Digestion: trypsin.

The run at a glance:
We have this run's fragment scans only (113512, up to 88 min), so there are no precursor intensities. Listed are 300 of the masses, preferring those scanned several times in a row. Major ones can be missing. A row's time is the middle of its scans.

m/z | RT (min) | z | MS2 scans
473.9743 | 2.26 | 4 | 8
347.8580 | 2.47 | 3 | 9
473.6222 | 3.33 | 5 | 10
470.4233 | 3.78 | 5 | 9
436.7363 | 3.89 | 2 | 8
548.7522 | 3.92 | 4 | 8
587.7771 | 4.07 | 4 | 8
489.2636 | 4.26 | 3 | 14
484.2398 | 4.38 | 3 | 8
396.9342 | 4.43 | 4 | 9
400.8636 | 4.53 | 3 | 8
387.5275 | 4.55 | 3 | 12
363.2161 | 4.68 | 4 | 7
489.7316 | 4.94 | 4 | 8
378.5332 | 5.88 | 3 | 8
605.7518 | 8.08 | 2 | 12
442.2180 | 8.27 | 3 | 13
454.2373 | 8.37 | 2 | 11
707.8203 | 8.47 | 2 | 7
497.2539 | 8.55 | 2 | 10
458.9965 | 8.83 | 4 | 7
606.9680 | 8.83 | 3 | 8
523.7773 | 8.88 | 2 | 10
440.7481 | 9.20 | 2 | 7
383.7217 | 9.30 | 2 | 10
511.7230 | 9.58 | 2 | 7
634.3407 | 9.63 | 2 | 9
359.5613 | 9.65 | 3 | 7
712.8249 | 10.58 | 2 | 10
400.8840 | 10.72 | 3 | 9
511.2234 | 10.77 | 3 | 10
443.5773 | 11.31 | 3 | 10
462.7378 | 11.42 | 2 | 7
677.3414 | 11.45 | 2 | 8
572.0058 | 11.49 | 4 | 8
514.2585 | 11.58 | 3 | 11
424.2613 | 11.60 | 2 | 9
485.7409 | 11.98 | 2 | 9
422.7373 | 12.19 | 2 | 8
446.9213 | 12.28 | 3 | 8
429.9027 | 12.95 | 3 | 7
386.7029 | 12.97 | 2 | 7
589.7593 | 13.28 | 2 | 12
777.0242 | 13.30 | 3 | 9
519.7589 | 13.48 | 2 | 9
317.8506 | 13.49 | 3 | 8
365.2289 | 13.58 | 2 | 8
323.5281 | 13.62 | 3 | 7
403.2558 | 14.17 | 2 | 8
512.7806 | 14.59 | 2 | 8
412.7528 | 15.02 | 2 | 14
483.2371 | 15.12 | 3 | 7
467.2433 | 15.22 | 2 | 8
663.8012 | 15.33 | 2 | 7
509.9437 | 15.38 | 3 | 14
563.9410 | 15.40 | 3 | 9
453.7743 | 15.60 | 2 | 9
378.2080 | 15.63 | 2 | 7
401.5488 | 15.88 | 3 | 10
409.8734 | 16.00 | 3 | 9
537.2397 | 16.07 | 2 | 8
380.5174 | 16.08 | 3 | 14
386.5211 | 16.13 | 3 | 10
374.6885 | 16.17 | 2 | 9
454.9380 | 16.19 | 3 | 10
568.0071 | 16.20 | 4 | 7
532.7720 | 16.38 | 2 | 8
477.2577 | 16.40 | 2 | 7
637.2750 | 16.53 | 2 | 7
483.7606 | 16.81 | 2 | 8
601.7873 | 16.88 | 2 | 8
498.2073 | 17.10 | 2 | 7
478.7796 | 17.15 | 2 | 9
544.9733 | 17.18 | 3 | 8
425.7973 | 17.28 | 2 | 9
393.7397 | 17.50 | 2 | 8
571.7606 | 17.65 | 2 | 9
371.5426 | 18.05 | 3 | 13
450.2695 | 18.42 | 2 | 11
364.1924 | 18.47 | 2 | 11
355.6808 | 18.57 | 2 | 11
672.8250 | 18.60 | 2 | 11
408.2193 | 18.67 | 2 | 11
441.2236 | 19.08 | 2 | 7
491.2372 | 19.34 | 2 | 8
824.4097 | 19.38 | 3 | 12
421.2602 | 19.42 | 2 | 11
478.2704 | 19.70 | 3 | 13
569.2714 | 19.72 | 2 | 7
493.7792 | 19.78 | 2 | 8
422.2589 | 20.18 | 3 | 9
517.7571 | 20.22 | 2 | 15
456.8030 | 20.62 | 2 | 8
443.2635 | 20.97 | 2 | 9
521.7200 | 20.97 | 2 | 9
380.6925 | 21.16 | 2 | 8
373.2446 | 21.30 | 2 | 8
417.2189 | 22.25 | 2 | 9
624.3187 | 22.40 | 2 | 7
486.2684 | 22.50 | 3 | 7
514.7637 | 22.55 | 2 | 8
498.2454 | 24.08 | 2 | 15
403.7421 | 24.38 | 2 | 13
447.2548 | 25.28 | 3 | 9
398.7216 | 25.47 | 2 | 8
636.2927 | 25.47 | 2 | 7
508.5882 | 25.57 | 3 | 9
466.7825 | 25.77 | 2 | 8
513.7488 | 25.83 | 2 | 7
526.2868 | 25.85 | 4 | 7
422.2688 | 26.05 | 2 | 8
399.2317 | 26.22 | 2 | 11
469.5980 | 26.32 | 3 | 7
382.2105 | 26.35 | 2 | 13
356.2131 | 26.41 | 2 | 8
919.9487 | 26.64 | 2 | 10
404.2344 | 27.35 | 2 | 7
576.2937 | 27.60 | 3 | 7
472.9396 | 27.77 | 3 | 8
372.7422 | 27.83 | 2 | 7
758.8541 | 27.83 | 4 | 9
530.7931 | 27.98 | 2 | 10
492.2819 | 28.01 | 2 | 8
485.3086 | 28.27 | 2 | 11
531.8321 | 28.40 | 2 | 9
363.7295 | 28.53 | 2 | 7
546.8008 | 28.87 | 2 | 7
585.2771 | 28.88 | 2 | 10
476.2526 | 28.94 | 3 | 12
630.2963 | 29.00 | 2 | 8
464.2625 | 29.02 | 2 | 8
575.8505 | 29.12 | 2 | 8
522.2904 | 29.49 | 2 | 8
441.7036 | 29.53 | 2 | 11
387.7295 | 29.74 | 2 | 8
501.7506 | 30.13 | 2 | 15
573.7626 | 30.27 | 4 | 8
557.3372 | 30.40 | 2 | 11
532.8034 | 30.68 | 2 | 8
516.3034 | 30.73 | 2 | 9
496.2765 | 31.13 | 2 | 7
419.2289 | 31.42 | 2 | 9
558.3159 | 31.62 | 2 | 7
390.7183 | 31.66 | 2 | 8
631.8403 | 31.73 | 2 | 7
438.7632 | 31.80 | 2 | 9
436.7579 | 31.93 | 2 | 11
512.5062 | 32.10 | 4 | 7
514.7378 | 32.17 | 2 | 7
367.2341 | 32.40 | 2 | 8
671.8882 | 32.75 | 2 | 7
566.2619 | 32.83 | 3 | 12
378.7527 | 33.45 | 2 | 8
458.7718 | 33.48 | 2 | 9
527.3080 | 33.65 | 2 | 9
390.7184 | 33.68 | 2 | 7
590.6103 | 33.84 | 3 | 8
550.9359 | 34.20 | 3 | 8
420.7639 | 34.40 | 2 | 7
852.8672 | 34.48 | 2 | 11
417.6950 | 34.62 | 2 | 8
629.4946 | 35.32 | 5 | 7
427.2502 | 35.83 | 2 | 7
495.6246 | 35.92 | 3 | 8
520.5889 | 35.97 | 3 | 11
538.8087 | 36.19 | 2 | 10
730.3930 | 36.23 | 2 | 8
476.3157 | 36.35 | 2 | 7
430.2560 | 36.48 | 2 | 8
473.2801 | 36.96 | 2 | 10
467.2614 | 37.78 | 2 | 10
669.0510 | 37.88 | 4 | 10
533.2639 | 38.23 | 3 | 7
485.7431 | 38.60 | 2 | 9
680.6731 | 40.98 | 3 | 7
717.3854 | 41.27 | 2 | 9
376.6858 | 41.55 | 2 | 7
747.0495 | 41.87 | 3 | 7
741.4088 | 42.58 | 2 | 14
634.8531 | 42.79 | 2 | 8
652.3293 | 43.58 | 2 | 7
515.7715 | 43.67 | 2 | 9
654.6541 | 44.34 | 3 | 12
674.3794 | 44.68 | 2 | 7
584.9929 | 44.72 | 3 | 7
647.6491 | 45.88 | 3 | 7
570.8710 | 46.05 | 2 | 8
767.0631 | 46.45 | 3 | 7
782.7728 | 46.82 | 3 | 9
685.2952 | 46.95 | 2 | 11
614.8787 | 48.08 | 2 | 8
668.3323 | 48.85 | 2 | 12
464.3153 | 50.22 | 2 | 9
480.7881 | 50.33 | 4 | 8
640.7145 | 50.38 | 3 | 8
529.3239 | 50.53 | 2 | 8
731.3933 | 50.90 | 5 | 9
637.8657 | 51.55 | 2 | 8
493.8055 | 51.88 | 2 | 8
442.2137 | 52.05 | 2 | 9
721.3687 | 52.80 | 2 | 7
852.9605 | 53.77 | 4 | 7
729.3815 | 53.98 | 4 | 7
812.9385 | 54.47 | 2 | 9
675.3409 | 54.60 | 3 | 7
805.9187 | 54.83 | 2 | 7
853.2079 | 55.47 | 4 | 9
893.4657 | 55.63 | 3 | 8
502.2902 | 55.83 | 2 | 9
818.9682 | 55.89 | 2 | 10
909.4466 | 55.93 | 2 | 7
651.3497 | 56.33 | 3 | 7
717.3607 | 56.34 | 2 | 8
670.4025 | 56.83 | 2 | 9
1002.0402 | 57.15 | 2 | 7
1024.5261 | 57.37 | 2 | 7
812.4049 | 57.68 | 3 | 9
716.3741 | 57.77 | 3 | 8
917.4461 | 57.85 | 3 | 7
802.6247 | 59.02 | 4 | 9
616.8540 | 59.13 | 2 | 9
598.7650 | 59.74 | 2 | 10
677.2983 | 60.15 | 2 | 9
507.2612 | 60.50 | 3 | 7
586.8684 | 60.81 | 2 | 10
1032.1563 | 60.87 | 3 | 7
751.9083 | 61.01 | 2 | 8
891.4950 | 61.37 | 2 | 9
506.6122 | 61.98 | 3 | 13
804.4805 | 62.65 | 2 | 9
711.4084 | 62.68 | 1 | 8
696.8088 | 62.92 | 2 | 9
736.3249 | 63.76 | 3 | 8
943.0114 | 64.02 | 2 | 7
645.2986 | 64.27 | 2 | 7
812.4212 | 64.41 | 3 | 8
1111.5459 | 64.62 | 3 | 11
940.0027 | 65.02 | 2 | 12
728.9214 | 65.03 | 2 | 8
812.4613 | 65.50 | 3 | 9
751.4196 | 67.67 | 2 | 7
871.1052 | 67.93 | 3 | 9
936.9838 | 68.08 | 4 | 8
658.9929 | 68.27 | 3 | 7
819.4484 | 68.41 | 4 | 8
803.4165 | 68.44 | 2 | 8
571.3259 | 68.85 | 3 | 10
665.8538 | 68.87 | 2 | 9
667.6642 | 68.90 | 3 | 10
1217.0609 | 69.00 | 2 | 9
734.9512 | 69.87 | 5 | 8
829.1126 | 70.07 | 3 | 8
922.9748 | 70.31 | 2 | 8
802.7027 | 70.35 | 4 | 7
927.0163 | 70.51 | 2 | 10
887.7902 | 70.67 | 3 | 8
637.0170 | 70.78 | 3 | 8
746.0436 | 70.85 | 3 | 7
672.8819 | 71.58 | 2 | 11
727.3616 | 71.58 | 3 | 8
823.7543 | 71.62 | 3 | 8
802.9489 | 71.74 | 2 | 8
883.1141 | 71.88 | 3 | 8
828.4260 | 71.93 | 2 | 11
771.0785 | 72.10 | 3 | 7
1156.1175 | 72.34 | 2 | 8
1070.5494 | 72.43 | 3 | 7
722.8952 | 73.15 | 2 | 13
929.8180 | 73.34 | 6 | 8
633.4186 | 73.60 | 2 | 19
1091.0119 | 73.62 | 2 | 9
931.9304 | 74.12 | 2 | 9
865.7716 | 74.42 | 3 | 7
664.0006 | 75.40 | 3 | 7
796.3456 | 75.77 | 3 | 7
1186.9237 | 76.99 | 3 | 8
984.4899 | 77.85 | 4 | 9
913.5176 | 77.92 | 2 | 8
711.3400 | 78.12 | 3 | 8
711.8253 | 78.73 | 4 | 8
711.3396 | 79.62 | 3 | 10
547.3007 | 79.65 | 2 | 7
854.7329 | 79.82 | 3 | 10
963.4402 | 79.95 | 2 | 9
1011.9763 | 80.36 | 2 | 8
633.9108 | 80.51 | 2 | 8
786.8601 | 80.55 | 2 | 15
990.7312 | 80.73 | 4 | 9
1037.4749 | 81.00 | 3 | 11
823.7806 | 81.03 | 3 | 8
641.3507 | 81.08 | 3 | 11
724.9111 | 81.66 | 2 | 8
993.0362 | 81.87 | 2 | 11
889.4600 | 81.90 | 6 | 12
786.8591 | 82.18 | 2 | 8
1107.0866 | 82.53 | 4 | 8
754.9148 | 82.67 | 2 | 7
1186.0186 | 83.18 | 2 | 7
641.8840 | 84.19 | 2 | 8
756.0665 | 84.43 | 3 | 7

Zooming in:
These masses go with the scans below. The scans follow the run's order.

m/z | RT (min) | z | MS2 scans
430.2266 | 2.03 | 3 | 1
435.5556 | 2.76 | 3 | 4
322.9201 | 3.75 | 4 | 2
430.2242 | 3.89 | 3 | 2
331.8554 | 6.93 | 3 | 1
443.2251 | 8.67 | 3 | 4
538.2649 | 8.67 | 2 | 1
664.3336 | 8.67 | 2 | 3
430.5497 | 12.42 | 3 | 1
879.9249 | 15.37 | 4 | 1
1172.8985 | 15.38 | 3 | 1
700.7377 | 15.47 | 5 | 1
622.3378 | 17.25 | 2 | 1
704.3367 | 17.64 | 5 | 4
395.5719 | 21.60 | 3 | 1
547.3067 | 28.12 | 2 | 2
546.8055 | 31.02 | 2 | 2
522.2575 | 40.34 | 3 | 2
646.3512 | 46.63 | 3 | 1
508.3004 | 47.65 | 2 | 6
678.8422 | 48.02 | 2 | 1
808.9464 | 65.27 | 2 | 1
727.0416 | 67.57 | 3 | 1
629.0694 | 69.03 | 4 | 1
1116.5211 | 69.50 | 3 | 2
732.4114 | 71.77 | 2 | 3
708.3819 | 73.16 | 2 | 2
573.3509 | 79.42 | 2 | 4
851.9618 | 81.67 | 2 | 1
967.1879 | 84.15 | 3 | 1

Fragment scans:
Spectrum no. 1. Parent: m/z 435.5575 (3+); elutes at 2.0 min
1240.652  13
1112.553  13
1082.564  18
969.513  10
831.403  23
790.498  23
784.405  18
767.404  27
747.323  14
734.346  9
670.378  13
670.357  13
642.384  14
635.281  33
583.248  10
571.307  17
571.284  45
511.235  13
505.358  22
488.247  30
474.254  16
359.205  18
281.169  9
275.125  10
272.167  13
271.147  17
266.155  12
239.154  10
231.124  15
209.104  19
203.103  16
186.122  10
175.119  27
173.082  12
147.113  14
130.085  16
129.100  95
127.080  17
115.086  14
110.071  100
Hits:
#1 KHHAPVM(+15.99)ESPR, near certain
Fragment annotation: 110.071 is immonium H, 175.119 is y1, 272.167 is y2, 359.205 is y3, 474.254 is b4, 488.247 is y4, 571.284 is y5-CH4SO, 571.307 is b5, 635.281 is y5, 642.384 is a6, 670.378 is b6, 734.346 is y6, 767.404 is y7-CH4SO, 831.403 is y7, 1112.553 is y10-CH4SO

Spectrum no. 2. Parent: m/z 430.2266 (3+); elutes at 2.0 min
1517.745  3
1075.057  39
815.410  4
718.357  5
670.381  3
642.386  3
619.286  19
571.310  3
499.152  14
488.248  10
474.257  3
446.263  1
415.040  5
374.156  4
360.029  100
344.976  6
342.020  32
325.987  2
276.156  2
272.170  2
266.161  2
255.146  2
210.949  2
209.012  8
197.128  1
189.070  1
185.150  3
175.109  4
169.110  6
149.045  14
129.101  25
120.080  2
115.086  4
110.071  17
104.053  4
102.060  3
Compared with scan 1, this peptide measures about 15.99 Da lighter. Shared peaks include that scan's b4, b5, b6, y2 and y4. Shifted by that mass: scan 1's y5 to 619.286, y6 to 718.357, y7 to 815.410.
Hits:
#1 KHHAPVMESPR, very likely
Fragment annotation: 104.053 is immonium M, 110.071 is immonium H, 255.146 is y2-NH3, 266.161 is b2, 272.170 is y2, 446.263 is a4, 474.257 is b4, 488.248 is y4, 571.310 is b5, 619.286 is y5, 642.386 is a6, 670.381 is b6, 718.357 is y6, 815.410 is y7

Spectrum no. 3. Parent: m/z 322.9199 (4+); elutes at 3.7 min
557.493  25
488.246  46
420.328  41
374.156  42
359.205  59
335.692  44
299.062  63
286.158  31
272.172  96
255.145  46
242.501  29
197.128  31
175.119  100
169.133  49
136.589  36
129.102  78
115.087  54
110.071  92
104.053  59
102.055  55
Compared with scan 1, this peptide measures about 16.00 Da lighter. Shared peaks include that scan's y1, y2, y3 and y4.
Hits:
#1 KHHAPVMESPR, near certain
Fragment annotation: 102.055 is immonium E, 104.053 is immonium M, 110.071 is immonium H, 136.589 is y2 2+, 169.133 is internal-PV-CO, 175.119 is y1, 197.128 is internal-PV, 255.145 is y2-NH3, 272.172 is y2, 286.158 is b5 2+, 335.692 is b6 2+, 359.205 is y3, 488.246 is y4

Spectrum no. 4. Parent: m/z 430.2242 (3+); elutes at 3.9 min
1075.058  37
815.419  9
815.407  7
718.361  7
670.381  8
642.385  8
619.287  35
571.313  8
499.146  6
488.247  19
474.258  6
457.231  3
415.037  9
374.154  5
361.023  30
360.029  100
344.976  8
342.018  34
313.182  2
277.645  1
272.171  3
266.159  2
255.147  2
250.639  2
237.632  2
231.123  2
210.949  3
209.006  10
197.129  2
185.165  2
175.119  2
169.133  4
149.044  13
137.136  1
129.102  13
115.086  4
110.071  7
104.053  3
Same neutral mass as scan 3, at another charge and at about the same time. Recurring here: that scan's y1, y2 and y4.
Hits:
#1 KHHAPVMESPR, near certain
Fragment annotation: 104.053 is immonium M, 110.071 is immonium H, 175.119 is y1, 237.632 is b4 2+, 255.147 is y2-NH3, 266.159 is b2, 272.171 is y2, 277.645 is b5-NH3 2+, 457.231 is b4-NH3, 474.258 is b4, 488.247 is y4, 571.313 is b5, 619.287 is y5, 642.385 is a6, 670.381 is b6, 718.361 is y6, 815.407 is y7

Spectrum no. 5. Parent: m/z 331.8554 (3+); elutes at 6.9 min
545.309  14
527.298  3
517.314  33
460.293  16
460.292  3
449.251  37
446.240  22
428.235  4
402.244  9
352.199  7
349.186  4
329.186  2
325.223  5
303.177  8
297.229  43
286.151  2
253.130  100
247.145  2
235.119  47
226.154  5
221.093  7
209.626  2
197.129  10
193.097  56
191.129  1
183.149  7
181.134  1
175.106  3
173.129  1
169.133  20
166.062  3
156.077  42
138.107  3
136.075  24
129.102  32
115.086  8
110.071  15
Hits:
#1 GYKPVPVPH, near certain
Fragment annotation: 110.071 is immonium H, 136.075 is immonium Y, 156.077 is y1, 169.133 is internal-PV-CO, 193.097 is a2, 197.129 is internal-PV, 221.093 is b2, 226.154 is internal-KP, 235.119 is y2-H2O, 253.130 is y2, 325.223 is internal-KPV, 349.186 is b3, 352.199 is y3, 428.235 is b4-H2O, 446.240 is b4, 449.251 is y4, 517.314 is a5, 527.298 is b5-H2O, 545.309 is b5

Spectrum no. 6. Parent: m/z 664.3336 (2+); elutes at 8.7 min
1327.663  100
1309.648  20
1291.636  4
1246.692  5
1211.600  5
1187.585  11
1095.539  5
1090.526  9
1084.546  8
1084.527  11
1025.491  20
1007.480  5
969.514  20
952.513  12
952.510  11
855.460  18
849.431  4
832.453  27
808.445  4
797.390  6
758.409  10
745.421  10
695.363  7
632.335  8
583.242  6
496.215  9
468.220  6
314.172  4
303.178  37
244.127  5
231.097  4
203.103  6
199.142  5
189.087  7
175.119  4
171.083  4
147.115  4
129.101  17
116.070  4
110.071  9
Hits:
#1 SGVDHSLTLDQR, near certain
Fragment annotation: 110.071 is immonium H, 175.119 is y1, 244.127 is b3, 303.178 is y2, 468.220 is a5, 496.215 is b5, 583.242 is b6, 632.335 is y5, 745.421 is y6, 832.453 is y7, 969.514 is y8, 1007.480 is b10-H2O, 1025.491 is b10, 1084.546 is y9, 1327.663 is prec

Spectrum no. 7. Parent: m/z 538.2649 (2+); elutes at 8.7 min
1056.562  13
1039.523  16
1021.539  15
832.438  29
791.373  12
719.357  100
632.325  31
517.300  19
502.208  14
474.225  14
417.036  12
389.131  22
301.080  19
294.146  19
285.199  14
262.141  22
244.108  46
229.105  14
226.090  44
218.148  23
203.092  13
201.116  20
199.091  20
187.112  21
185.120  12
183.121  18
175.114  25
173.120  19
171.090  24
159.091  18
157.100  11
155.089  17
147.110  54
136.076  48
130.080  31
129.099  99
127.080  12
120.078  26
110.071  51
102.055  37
Hits:
#1 ENISDADIAK, near certain
Fragment annotation: 102.055 is a1, 147.110 is y1, 218.148 is y2, 389.131 is internal-SDAD, 517.300 is y5, 632.325 is y6, 719.357 is y7, 832.438 is y8

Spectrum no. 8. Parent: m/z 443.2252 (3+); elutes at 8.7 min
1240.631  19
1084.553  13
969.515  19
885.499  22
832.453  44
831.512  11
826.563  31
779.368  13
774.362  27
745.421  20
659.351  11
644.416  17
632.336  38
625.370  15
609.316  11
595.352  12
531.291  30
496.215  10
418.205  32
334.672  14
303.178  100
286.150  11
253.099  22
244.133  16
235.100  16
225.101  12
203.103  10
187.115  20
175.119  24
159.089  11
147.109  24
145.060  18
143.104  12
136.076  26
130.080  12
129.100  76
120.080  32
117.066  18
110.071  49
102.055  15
The same neutral mass as scan 6, in a different charge state and at about the same time. The peaks in common include that scan's b3, b5, y1, y2, y5, y6, y7 and y8.
Hits:
#1 SGVDHSLTLDQR, near certain
Fragment annotation: 110.071 is immonium H, 117.066 is a2, 145.060 is b2, 175.119 is y1, 225.101 is internal-HS, 244.133 is b3, 286.150 is y2-NH3, 303.178 is y2, 418.205 is y3, 496.215 is b5, 531.291 is y4, 632.336 is y5, 745.421 is y6, 779.368 is b8-H2O, 832.453 is y7, 969.515 is y8, 1240.631 is y11

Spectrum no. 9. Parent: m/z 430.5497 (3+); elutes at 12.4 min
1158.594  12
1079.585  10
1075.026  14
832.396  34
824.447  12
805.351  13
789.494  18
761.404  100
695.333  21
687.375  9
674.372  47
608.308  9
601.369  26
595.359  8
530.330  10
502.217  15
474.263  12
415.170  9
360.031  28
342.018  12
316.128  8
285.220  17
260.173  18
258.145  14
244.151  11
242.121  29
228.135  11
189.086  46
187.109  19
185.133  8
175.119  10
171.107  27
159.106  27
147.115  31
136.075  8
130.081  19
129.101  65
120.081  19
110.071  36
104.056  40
Hits:
#1 MGLGVHSGGFAEK, very likely
Fragment annotation: 110.071 is immonium H, 120.081 is immonium F, 147.115 is y1, 258.145 is y2-H2O, 608.308 is y6, 695.333 is y7, 832.396 is y8, 1158.594 is y12

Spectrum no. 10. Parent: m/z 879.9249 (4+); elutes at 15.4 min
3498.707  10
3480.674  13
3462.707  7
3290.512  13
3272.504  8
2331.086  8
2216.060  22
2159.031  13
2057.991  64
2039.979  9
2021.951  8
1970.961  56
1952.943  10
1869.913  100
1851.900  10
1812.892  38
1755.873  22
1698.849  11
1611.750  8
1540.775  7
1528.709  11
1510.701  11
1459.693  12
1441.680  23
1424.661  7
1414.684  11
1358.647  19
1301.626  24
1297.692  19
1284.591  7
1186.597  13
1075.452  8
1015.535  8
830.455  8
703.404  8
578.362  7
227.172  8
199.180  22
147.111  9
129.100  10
Hits:
#1 LITHIHDGQGNDGTSTGGGGTQDYFQRPTSGTLK, near certain
Fragment annotation: 147.111 is y1, 199.180 is a2, 578.362 is b5, 703.404 is y7, 830.455 is b7, 1015.535 is b9, 1186.597 is b11, 1284.591 is b12-NH3, 1297.692 is y11, 1301.626 is b12, 1358.647 is b13, 1441.680 is b14-H2O, 1459.693 is b14, 1528.709 is b15-H2O, 1540.775 is y13, 1698.849 is y15, 1755.873 is y16, 1812.892 is y17, 1851.900 is y18-H2O, 1869.913 is y18, 1952.943 is y19-H2O, 1970.961 is y19, 2039.979 is y20-H2O, 2057.991 is y20, 2159.031 is y21, 2216.060 is y22, 2331.086 is y23, 3272.504 is y32-H2O, 3290.512 is y32

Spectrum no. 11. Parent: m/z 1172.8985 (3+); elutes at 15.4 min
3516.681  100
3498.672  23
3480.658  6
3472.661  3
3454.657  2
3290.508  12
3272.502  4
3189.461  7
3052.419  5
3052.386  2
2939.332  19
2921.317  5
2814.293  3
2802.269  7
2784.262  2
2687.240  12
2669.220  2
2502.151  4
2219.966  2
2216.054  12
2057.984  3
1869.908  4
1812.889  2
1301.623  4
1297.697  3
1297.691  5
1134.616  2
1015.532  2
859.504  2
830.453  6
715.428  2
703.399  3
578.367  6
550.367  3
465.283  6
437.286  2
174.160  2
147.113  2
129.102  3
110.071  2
The same neutral mass as scan 10, in a different charge state and at about the same time. Recurring here: scan 10's y1, y7, y11, y17, y18, y20, y22 and y32.
Hits:
#1 LITHIHDGQGNDGTSTGGGGTQDYFQRPTSGTLK, very likely
Fragment annotation: 110.071 is immonium H, 129.102 is y1-H2O, 147.113 is y1, 437.286 is a4, 465.283 is b4, 578.367 is b5, 703.399 is y7, 715.428 is b6, 830.453 is b7, 859.504 is y8, 1015.532 is b9, 1134.616 is y10, 1297.691 is y11, 1301.623 is b12, 1812.889 is y17, 1869.908 is y18, 2057.984 is y20, 2216.054 is y22, 2502.151 is y25, 2669.220 is y27-H2O, 2687.240 is y27, 2784.262 is y28-H2O, 2802.269 is y28, 2814.293 is b27, 2921.317 is y29-H2O, 2939.332 is y29, 3052.386 is y30, 3189.461 is y31, 3272.502 is y32-H2O, 3290.508 is y32, 3516.681 is prec

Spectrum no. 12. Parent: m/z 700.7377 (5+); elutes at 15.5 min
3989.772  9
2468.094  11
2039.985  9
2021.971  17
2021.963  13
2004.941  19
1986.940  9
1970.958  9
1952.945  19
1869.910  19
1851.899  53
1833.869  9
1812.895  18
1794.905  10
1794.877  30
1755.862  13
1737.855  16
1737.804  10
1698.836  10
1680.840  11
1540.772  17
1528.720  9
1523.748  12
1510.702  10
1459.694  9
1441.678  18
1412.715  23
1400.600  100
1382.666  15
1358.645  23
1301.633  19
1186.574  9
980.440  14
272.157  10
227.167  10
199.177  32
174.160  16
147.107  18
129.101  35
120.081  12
Hits: no confident match

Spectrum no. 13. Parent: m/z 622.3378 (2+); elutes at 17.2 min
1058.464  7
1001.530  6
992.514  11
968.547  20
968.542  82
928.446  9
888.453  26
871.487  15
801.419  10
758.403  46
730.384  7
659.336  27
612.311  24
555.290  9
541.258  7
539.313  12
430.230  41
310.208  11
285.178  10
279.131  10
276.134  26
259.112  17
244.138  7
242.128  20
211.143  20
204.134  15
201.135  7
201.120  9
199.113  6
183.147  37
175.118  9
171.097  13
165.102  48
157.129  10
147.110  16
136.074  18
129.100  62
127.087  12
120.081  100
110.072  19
Hits:
#1 FQPIVTQPEGK, near certain
Fragment annotation: 120.081 is immonium F, 204.134 is y2, 211.143 is internal-PI, 276.134 is b2, 430.230 is y4, 541.258 is y5-NH3, 659.336 is y6, 758.403 is y7, 871.487 is y8, 968.542 is y9

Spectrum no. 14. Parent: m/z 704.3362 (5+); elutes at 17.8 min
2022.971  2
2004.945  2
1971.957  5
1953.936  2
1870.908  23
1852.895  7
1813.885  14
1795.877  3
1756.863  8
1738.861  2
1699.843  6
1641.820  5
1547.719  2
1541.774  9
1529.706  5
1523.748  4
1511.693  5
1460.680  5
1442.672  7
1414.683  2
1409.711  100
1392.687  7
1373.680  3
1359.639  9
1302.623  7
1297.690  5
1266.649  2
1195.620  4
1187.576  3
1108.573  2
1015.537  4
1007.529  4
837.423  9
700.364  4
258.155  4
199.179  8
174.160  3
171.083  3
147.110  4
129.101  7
Compared with scan 11, the neutral mass is about 0.97 Da heavier. Recurring here: scan 11's b9 and y11. Shifted by that mass: that scan's b12 to 1302.623.
Hits:
#1 LITHIHDGQGN(+0.98)DGTSTGGGGTQDYFQRPTSGTLK, toss-up
Fragment annotation: 199.179 is a2, 1015.537 is b9, 1187.576 is b11, 1297.690 is y11, 1302.623 is b12, 1359.639 is b13, 1442.672 is b14-H2O, 1460.680 is b14, 1523.748 is y13-NH3, 1529.706 is b15-H2O, 1547.719 is b15, 1641.820 is y14, 1738.861 is y16-NH3, 1795.877 is y17-NH3, 1852.895 is y18-NH3, 1953.936 is y19-NH3

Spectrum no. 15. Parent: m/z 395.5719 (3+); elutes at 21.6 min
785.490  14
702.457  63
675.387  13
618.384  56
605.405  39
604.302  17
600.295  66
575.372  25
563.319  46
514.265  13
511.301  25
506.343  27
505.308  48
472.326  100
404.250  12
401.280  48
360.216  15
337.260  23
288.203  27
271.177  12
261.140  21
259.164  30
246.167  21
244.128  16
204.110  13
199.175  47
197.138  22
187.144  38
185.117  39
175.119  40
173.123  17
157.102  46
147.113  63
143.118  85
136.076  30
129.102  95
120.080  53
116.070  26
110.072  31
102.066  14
Hits:
#1 KIDQDIALIR, near certain
Fragment annotation: 175.119 is y1, 271.177 is y2-NH3, 288.203 is y2, 401.280 is y3, 472.326 is y4, 600.295 is b5

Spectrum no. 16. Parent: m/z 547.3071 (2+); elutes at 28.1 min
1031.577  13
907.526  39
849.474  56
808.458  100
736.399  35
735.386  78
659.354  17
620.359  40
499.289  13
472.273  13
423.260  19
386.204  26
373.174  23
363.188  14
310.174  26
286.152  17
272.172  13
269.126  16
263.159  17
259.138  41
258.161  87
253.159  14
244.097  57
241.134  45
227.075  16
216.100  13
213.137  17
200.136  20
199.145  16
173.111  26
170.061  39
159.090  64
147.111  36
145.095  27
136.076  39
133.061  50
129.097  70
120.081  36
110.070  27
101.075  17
Hits:
#1 WVASQVLYK, near certain
Fragment annotation: 136.076 is immonium Y, 147.111 is y1, 159.090 is immonium W, 253.159 is y4-NH3 2+, 258.161 is a2, 286.152 is b2, 310.174 is y2, 386.204 is internal-VASQ, 423.260 is y3, 808.458 is y7, 907.526 is y8

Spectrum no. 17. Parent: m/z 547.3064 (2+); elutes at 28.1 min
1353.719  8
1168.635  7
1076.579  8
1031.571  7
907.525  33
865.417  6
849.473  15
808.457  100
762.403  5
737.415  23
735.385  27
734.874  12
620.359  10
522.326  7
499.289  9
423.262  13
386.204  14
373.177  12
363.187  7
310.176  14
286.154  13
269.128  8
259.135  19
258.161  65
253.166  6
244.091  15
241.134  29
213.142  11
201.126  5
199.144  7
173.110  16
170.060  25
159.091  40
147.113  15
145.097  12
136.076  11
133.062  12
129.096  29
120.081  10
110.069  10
Same precursor as scan 16 and at about the same time. Recurring here: that scan's b2, y1, y2, y3, y7 and y8.
Hits:
#1 WVASQVLYK, near certain
Fragment annotation: 136.076 is immonium Y, 147.113 is y1, 159.091 is immonium W, 258.161 is a2, 286.154 is b2, 310.176 is y2, 386.204 is internal-VASQ, 423.262 is y3, 522.326 is y4, 737.415 is y6, 808.457 is y7, 907.525 is y8

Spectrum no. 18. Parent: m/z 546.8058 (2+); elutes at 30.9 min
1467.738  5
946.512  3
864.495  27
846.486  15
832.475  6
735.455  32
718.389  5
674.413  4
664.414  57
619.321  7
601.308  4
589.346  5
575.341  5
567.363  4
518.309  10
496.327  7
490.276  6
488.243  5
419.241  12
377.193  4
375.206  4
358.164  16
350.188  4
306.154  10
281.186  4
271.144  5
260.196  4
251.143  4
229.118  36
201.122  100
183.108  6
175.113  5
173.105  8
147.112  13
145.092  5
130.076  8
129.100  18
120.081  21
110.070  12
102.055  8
Hits:
#1 DLEAPAHIVK, near certain
Fragment annotation: 102.055 is immonium E, 110.070 is immonium H, 147.112 is y1, 201.122 is a2, 229.118 is b2, 306.154 is internal-PAH, 358.164 is b3, 377.193 is internal-APAH, 419.241 is internal-PAHI, 496.327 is y4, 518.309 is internal-PAHIV, 567.363 is y5, 664.414 is y6, 735.455 is y7, 846.486 is y8-H2O, 864.495 is y8, 946.512 is b9

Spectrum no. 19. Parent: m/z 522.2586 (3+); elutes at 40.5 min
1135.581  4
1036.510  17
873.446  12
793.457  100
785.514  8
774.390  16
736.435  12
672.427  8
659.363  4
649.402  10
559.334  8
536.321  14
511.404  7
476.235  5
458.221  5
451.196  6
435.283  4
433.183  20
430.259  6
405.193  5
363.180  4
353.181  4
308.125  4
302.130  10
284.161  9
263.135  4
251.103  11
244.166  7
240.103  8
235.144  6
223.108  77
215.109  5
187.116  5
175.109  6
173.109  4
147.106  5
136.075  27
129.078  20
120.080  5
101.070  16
Hits:
#1 GASDVVYVDVFEHK, likely
Fragment annotation: 101.070 is a2, 120.080 is immonium F, 136.075 is immonium Y, 659.363 is y5, 774.390 is y6, 873.446 is y7, 1036.510 is y8, 1135.581 is y9

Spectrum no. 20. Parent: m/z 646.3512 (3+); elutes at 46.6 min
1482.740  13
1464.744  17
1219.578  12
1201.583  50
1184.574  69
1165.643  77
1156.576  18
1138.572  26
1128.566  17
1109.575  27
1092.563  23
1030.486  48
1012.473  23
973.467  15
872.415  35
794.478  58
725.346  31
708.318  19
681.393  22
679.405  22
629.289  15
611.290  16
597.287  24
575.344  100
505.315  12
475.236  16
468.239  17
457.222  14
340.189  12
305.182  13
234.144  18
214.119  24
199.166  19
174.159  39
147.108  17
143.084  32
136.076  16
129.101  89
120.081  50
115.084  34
Hits:
#1 AAALKPELLGTFQEYASK, near certain
Fragment annotation: 115.084 is a2, 120.081 is immonium F, 129.101 is y1-H2O, 136.076 is immonium Y, 143.084 is b2, 214.119 is b3, 234.144 is y2, 305.182 is y3, 340.189 is internal-PEL, 597.287 is y5, 681.393 is b7, 708.318 is y6-NH3, 725.346 is y6, 794.478 is b8, 872.415 is y7, 973.467 is y8, 1012.473 is y9-H2O, 1030.486 is y9, 1464.744 is y13-H2O, 1482.740 is y13

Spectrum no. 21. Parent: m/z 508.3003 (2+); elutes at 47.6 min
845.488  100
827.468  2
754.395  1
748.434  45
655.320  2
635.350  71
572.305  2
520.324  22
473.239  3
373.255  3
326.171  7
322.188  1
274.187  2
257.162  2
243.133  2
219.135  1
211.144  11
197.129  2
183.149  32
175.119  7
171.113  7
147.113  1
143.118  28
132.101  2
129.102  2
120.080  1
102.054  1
Hits:
#1 AVPLDFVVR, near certain
Fragment annotation: 120.080 is immonium F, 143.118 is a2, 171.113 is b2, 175.119 is y1, 183.149 is internal-PL-CO, 197.129 is internal-VP, 211.144 is internal-PL, 257.162 is y2-NH3, 274.187 is y2, 326.171 is internal-PLD, 373.255 is y3, 473.239 is internal-PLDF, 520.324 is y4, 572.305 is internal-PLDFV, 635.350 is y5, 748.434 is y6, 845.488 is y7

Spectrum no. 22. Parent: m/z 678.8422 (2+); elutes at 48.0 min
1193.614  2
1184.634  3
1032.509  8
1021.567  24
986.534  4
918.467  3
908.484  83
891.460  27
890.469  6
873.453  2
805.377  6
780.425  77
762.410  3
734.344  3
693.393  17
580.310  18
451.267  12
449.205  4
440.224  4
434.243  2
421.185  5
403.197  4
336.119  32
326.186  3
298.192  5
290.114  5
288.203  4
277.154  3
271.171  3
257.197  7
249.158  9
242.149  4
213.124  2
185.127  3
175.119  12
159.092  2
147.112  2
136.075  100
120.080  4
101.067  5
Hits:
#1 GDYLQSIEYLR, near certain
Fragment annotation: 136.075 is immonium Y, 175.119 is y1, 242.149 is internal-LQ, 249.158 is internal-YL-CO, 277.154 is internal-YL, 288.203 is y2, 336.119 is b3, 434.243 is y3-NH3, 449.205 is b4, 451.267 is y3, 580.310 is y4, 693.393 is y5, 762.410 is y6-H2O, 780.425 is y6, 890.469 is y7-H2O, 891.460 is y7-NH3, 908.484 is y7, 1021.567 is y8, 1184.634 is y9

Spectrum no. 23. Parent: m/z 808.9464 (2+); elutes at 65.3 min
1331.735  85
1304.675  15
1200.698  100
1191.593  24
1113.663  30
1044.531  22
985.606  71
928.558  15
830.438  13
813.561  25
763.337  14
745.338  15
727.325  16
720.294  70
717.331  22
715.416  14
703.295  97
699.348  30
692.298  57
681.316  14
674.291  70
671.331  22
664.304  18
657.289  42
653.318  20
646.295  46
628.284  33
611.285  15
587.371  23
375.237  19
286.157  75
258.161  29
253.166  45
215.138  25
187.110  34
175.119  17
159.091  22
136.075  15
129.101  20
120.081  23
Hits:
#1 VWMSQGDIILVSLR, near certain
Fragment annotation: 159.091 is immonium W, 175.119 is y1, 258.161 is a2, 286.157 is b2, 375.237 is y3, 813.561 is y7, 985.606 is y9, 1113.663 is y10, 1200.698 is y11, 1331.735 is y12

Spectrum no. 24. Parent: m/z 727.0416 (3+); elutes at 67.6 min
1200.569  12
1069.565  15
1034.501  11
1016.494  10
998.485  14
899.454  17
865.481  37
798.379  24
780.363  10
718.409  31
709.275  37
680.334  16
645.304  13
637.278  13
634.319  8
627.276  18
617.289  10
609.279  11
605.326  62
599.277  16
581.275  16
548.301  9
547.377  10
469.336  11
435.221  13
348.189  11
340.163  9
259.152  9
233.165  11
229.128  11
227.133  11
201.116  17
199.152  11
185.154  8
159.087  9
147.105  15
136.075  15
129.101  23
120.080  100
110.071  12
Hits:
#1 SGLSNPNQPASFLFLGLSGSGK at M+1, very likely
Fragment annotation: 120.080 is immonium F, 129.101 is y1-H2O, 340.163 is internal-PNQ, 348.189 is y4, 435.221 is y5, 548.301 is y6, 605.326 is y7, 718.409 is y8, 780.363 is b8-H2O, 798.379 is b8, 865.481 is y9, 1200.569 is b12

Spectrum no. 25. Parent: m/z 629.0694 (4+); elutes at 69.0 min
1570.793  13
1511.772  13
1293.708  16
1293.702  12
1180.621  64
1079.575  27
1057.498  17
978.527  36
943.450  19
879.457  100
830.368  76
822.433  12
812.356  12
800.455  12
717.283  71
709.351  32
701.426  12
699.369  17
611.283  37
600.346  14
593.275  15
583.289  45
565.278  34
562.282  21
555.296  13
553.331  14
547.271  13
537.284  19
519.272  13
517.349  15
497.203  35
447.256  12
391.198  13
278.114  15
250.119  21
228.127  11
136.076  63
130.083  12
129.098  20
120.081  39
Hits:
#1 FTHDTDILNYLTTVGLFDDGKK, near certain
Fragment annotation: 120.081 is immonium F, 136.076 is immonium Y, 250.119 is internal-NY-CO, 278.114 is internal-NY, 391.198 is internal-LNY, 447.256 is y4, 562.282 is y5, 709.351 is y6, 717.283 is b6, 812.356 is b7-H2O, 822.433 is y7, 830.368 is b7, 879.457 is y8, 943.450 is b8, 978.527 is y9, 1057.498 is b9, 1079.575 is y10, 1180.621 is y11, 1293.708 is y12

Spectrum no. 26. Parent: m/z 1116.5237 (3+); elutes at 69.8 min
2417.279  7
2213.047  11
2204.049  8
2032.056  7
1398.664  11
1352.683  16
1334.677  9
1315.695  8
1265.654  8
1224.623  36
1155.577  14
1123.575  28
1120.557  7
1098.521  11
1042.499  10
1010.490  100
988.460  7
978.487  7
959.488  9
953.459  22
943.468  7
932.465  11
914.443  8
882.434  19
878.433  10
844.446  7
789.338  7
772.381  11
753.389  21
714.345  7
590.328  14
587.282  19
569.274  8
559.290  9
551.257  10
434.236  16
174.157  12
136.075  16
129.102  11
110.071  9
Hits:
#1 VGEGPFPTEQLNEYGDM(+15.99)LQTIGAEYGVTTGR at M+2, very likely
Fragment annotation: 129.102 is a2, 136.075 is immonium Y, 434.236 is y4, 559.290 is a6, 569.274 is b6-H2O, 587.282 is b6, 590.328 is y6, 753.389 is y7, 882.434 is y8, 953.459 is y9, 1010.490 is y10, 1123.575 is y11, 1155.577 is b11, 1224.623 is y12, 1334.677 is y13-H2O, 1352.683 is y13, 1398.664 is b13

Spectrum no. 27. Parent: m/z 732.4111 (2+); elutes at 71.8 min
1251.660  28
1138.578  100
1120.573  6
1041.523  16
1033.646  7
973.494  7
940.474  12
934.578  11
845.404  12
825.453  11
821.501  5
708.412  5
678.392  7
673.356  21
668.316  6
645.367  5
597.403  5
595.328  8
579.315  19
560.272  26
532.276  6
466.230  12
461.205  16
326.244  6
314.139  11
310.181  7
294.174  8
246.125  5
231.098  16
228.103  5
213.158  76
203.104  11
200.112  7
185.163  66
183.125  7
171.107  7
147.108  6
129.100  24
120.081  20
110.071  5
Hits:
#1 IVLPTDFVIGDKF, near certain
Fragment annotation: 120.081 is immonium F, 185.163 is a2, 213.158 is b2, 326.244 is b3, 461.205 is internal-PTDF, 466.230 is y4, 560.272 is internal-PTDFV, 579.315 is y5, 673.356 is internal-PTDFVI, 825.453 is y7, 940.474 is y8, 1041.523 is y9, 1120.573 is y10-H2O, 1138.578 is y10, 1251.660 is y11

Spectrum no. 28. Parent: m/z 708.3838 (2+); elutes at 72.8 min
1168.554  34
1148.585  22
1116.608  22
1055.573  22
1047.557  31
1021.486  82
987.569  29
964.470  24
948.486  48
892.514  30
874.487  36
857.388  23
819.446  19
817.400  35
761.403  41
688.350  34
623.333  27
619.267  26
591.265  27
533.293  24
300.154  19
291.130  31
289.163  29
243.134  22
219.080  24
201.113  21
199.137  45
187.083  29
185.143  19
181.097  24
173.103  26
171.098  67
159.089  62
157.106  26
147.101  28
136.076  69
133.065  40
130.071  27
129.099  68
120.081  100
Hits:
#1 DALELILDTGIDK, very likely
Fragment annotation: 300.154 is b3, 533.293 is y5, 761.403 is y7, 874.487 is y8, 987.569 is y9, 1116.608 is y10

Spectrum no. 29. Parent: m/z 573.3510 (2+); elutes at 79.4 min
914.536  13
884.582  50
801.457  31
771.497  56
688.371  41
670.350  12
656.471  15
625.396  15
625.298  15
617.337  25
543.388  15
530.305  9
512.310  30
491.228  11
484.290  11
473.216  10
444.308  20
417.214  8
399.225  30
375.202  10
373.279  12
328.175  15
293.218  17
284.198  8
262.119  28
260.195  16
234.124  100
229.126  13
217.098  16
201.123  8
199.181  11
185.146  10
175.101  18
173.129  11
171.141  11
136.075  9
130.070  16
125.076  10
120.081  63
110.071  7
Hits:
#1 NFIDLVAILK, near certain
Fragment annotation: 120.081 is immonium F, 234.124 is a2, 260.195 is y2, 262.119 is b2, 284.198 is internal-LVA, 373.279 is y3, 375.202 is b3, 399.225 is internal-DLVA, 543.388 is y5, 656.471 is y6, 771.497 is y7, 884.582 is y8
Probable second peptide in the scan: TSDLASIILLASLQNR (3+, m/z 572.33): 530.305 is y4, 617.337 is y5, 688.371 is y6, 801.457 is y7, 914.536 is y8

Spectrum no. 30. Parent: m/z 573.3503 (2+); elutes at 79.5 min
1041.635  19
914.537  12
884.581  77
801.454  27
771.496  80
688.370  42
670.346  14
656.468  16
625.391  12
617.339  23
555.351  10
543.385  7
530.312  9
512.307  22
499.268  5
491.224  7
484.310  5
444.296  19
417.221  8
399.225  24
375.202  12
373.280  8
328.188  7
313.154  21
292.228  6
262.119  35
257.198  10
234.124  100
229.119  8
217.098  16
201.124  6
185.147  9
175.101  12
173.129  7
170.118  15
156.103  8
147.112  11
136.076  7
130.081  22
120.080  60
Same precursor as scan 29 and at about the same time. Recurring here: scan 29's b2, b3, y3, y5, y6, y7 and y8.
Hits:
#1 NFIDLVAILK, near certain
Fragment annotation: 120.080 is immonium F, 147.112 is y1, 201.124 is internal-ID-CO, 229.119 is internal-ID, 234.124 is a2, 262.119 is b2, 328.188 is internal-DLV, 373.280 is y3, 375.202 is b3, 399.225 is internal-DLVA, 543.385 is y5, 656.468 is y6, 771.496 is y7, 884.581 is y8
Probable second peptide in the scan: TSDLASIILLASLQNR (3+, m/z 572.33): 417.221 is y3, 617.339 is y5, 688.370 is y6, 801.454 is y7, 914.537 is y8

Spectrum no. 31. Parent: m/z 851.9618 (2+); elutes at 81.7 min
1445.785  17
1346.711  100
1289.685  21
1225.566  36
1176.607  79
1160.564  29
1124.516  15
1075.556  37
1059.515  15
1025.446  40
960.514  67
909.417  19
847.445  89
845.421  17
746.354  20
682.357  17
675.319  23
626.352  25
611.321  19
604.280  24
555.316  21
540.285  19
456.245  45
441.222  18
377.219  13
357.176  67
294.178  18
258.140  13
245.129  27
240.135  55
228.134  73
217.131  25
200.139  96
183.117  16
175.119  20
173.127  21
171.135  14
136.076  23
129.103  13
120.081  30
Hits:
#1 GTVVGLTDLPWFLER, near certain
Fragment annotation: 120.081 is immonium F, 175.119 is y1, 240.135 is b3-H2O, 258.140 is b3, 847.445 is y6, 1075.556 is y8, 1176.607 is y9, 1289.685 is y10, 1346.711 is y11, 1445.785 is y12
Probable second peptide in the scan: NIEVVAINDPFITVDYAAYM(+15.99)FK (3+, m/z 850.43): 228.134 is b2, 294.178 is y2, 357.176 is b3, 456.245 is b4, 555.316 is b5, 604.280 is y4, 626.352 is b6, 675.319 is y5, 746.354 is y6, 909.417 is y7

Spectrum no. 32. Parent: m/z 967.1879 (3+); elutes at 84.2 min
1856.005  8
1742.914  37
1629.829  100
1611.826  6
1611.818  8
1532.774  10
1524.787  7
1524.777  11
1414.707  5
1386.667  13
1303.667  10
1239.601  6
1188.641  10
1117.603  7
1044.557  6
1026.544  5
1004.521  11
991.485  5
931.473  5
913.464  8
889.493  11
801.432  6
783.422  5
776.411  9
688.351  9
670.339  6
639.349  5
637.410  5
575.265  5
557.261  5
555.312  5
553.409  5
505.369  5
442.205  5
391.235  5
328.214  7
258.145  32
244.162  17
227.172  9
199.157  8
Hits:
#1 SGIVDSGTTLLILPTQDALDLHTFFPK, near certain
Fragment annotation: 258.145 is b3, 391.235 is y3, 639.349 is y5, 776.411 is y6, 889.493 is y7, 913.464 is b10-H2O, 931.473 is b10, 1004.521 is y8, 1026.544 is b11-H2O, 1044.557 is b11, 1117.603 is y9, 1188.641 is y10, 1303.667 is y11, 1414.707 is y12-NH3, 1532.774 is y13, 1611.818 is y14-H2O, 1629.829 is y14, 1742.914 is y15, 1856.005 is y16

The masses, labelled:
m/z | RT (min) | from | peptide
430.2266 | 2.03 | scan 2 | KHHAPVMESPR
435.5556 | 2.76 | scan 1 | KHHAPVM(+15.99)ESPR
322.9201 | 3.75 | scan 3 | KHHAPVMESPR
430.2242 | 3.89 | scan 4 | KHHAPVMESPR
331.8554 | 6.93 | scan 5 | GYKPVPVPH
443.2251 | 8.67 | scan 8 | SGVDHSLTLDQR
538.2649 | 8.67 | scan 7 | ENISDADIAK
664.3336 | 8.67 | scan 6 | SGVDHSLTLDQR
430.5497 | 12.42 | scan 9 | MGLGVHSGGFAEK
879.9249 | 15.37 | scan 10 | LITHIHDGQGNDGTSTGGGGTQDYFQRPTSGTLK
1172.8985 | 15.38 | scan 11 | LITHIHDGQGNDGTSTGGGGTQDYFQRPTSGTLK
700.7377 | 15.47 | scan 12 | no label
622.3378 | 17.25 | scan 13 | FQPIVTQPEGK
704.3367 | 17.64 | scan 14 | LITHIHDGQGN(+0.98)DGTSTGGGGTQDYFQRPTSGTLK (uncertain)
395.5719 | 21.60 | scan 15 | KIDQDIALIR
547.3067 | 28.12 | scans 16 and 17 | WVASQVLYK
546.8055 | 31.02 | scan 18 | DLEAPAHIVK
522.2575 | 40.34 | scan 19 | GASDVVYVDVFEHK (uncertain)
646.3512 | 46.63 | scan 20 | AAALKPELLGTFQEYASK
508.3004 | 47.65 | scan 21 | AVPLDFVVR
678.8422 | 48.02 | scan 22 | GDYLQSIEYLR
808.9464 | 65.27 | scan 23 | VWMSQGDIILVSLR
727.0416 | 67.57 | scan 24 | SGLSNPNQPASFLFLGLSGSGK at M+1
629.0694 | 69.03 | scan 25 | FTHDTDILNYLTTVGLFDDGKK
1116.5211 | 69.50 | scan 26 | VGEGPFPTEQLNEYGDM(+15.99)LQTIGAEYGVTTGR at M+2
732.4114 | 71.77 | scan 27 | IVLPTDFVIGDKF
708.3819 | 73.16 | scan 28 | DALELILDTGIDK
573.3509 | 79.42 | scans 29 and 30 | NFIDLVAILK
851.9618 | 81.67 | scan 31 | GTVVGLTDLPWFLER
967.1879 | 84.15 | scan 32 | SGIVDSGTTLLILPTQDALDLHTFFPK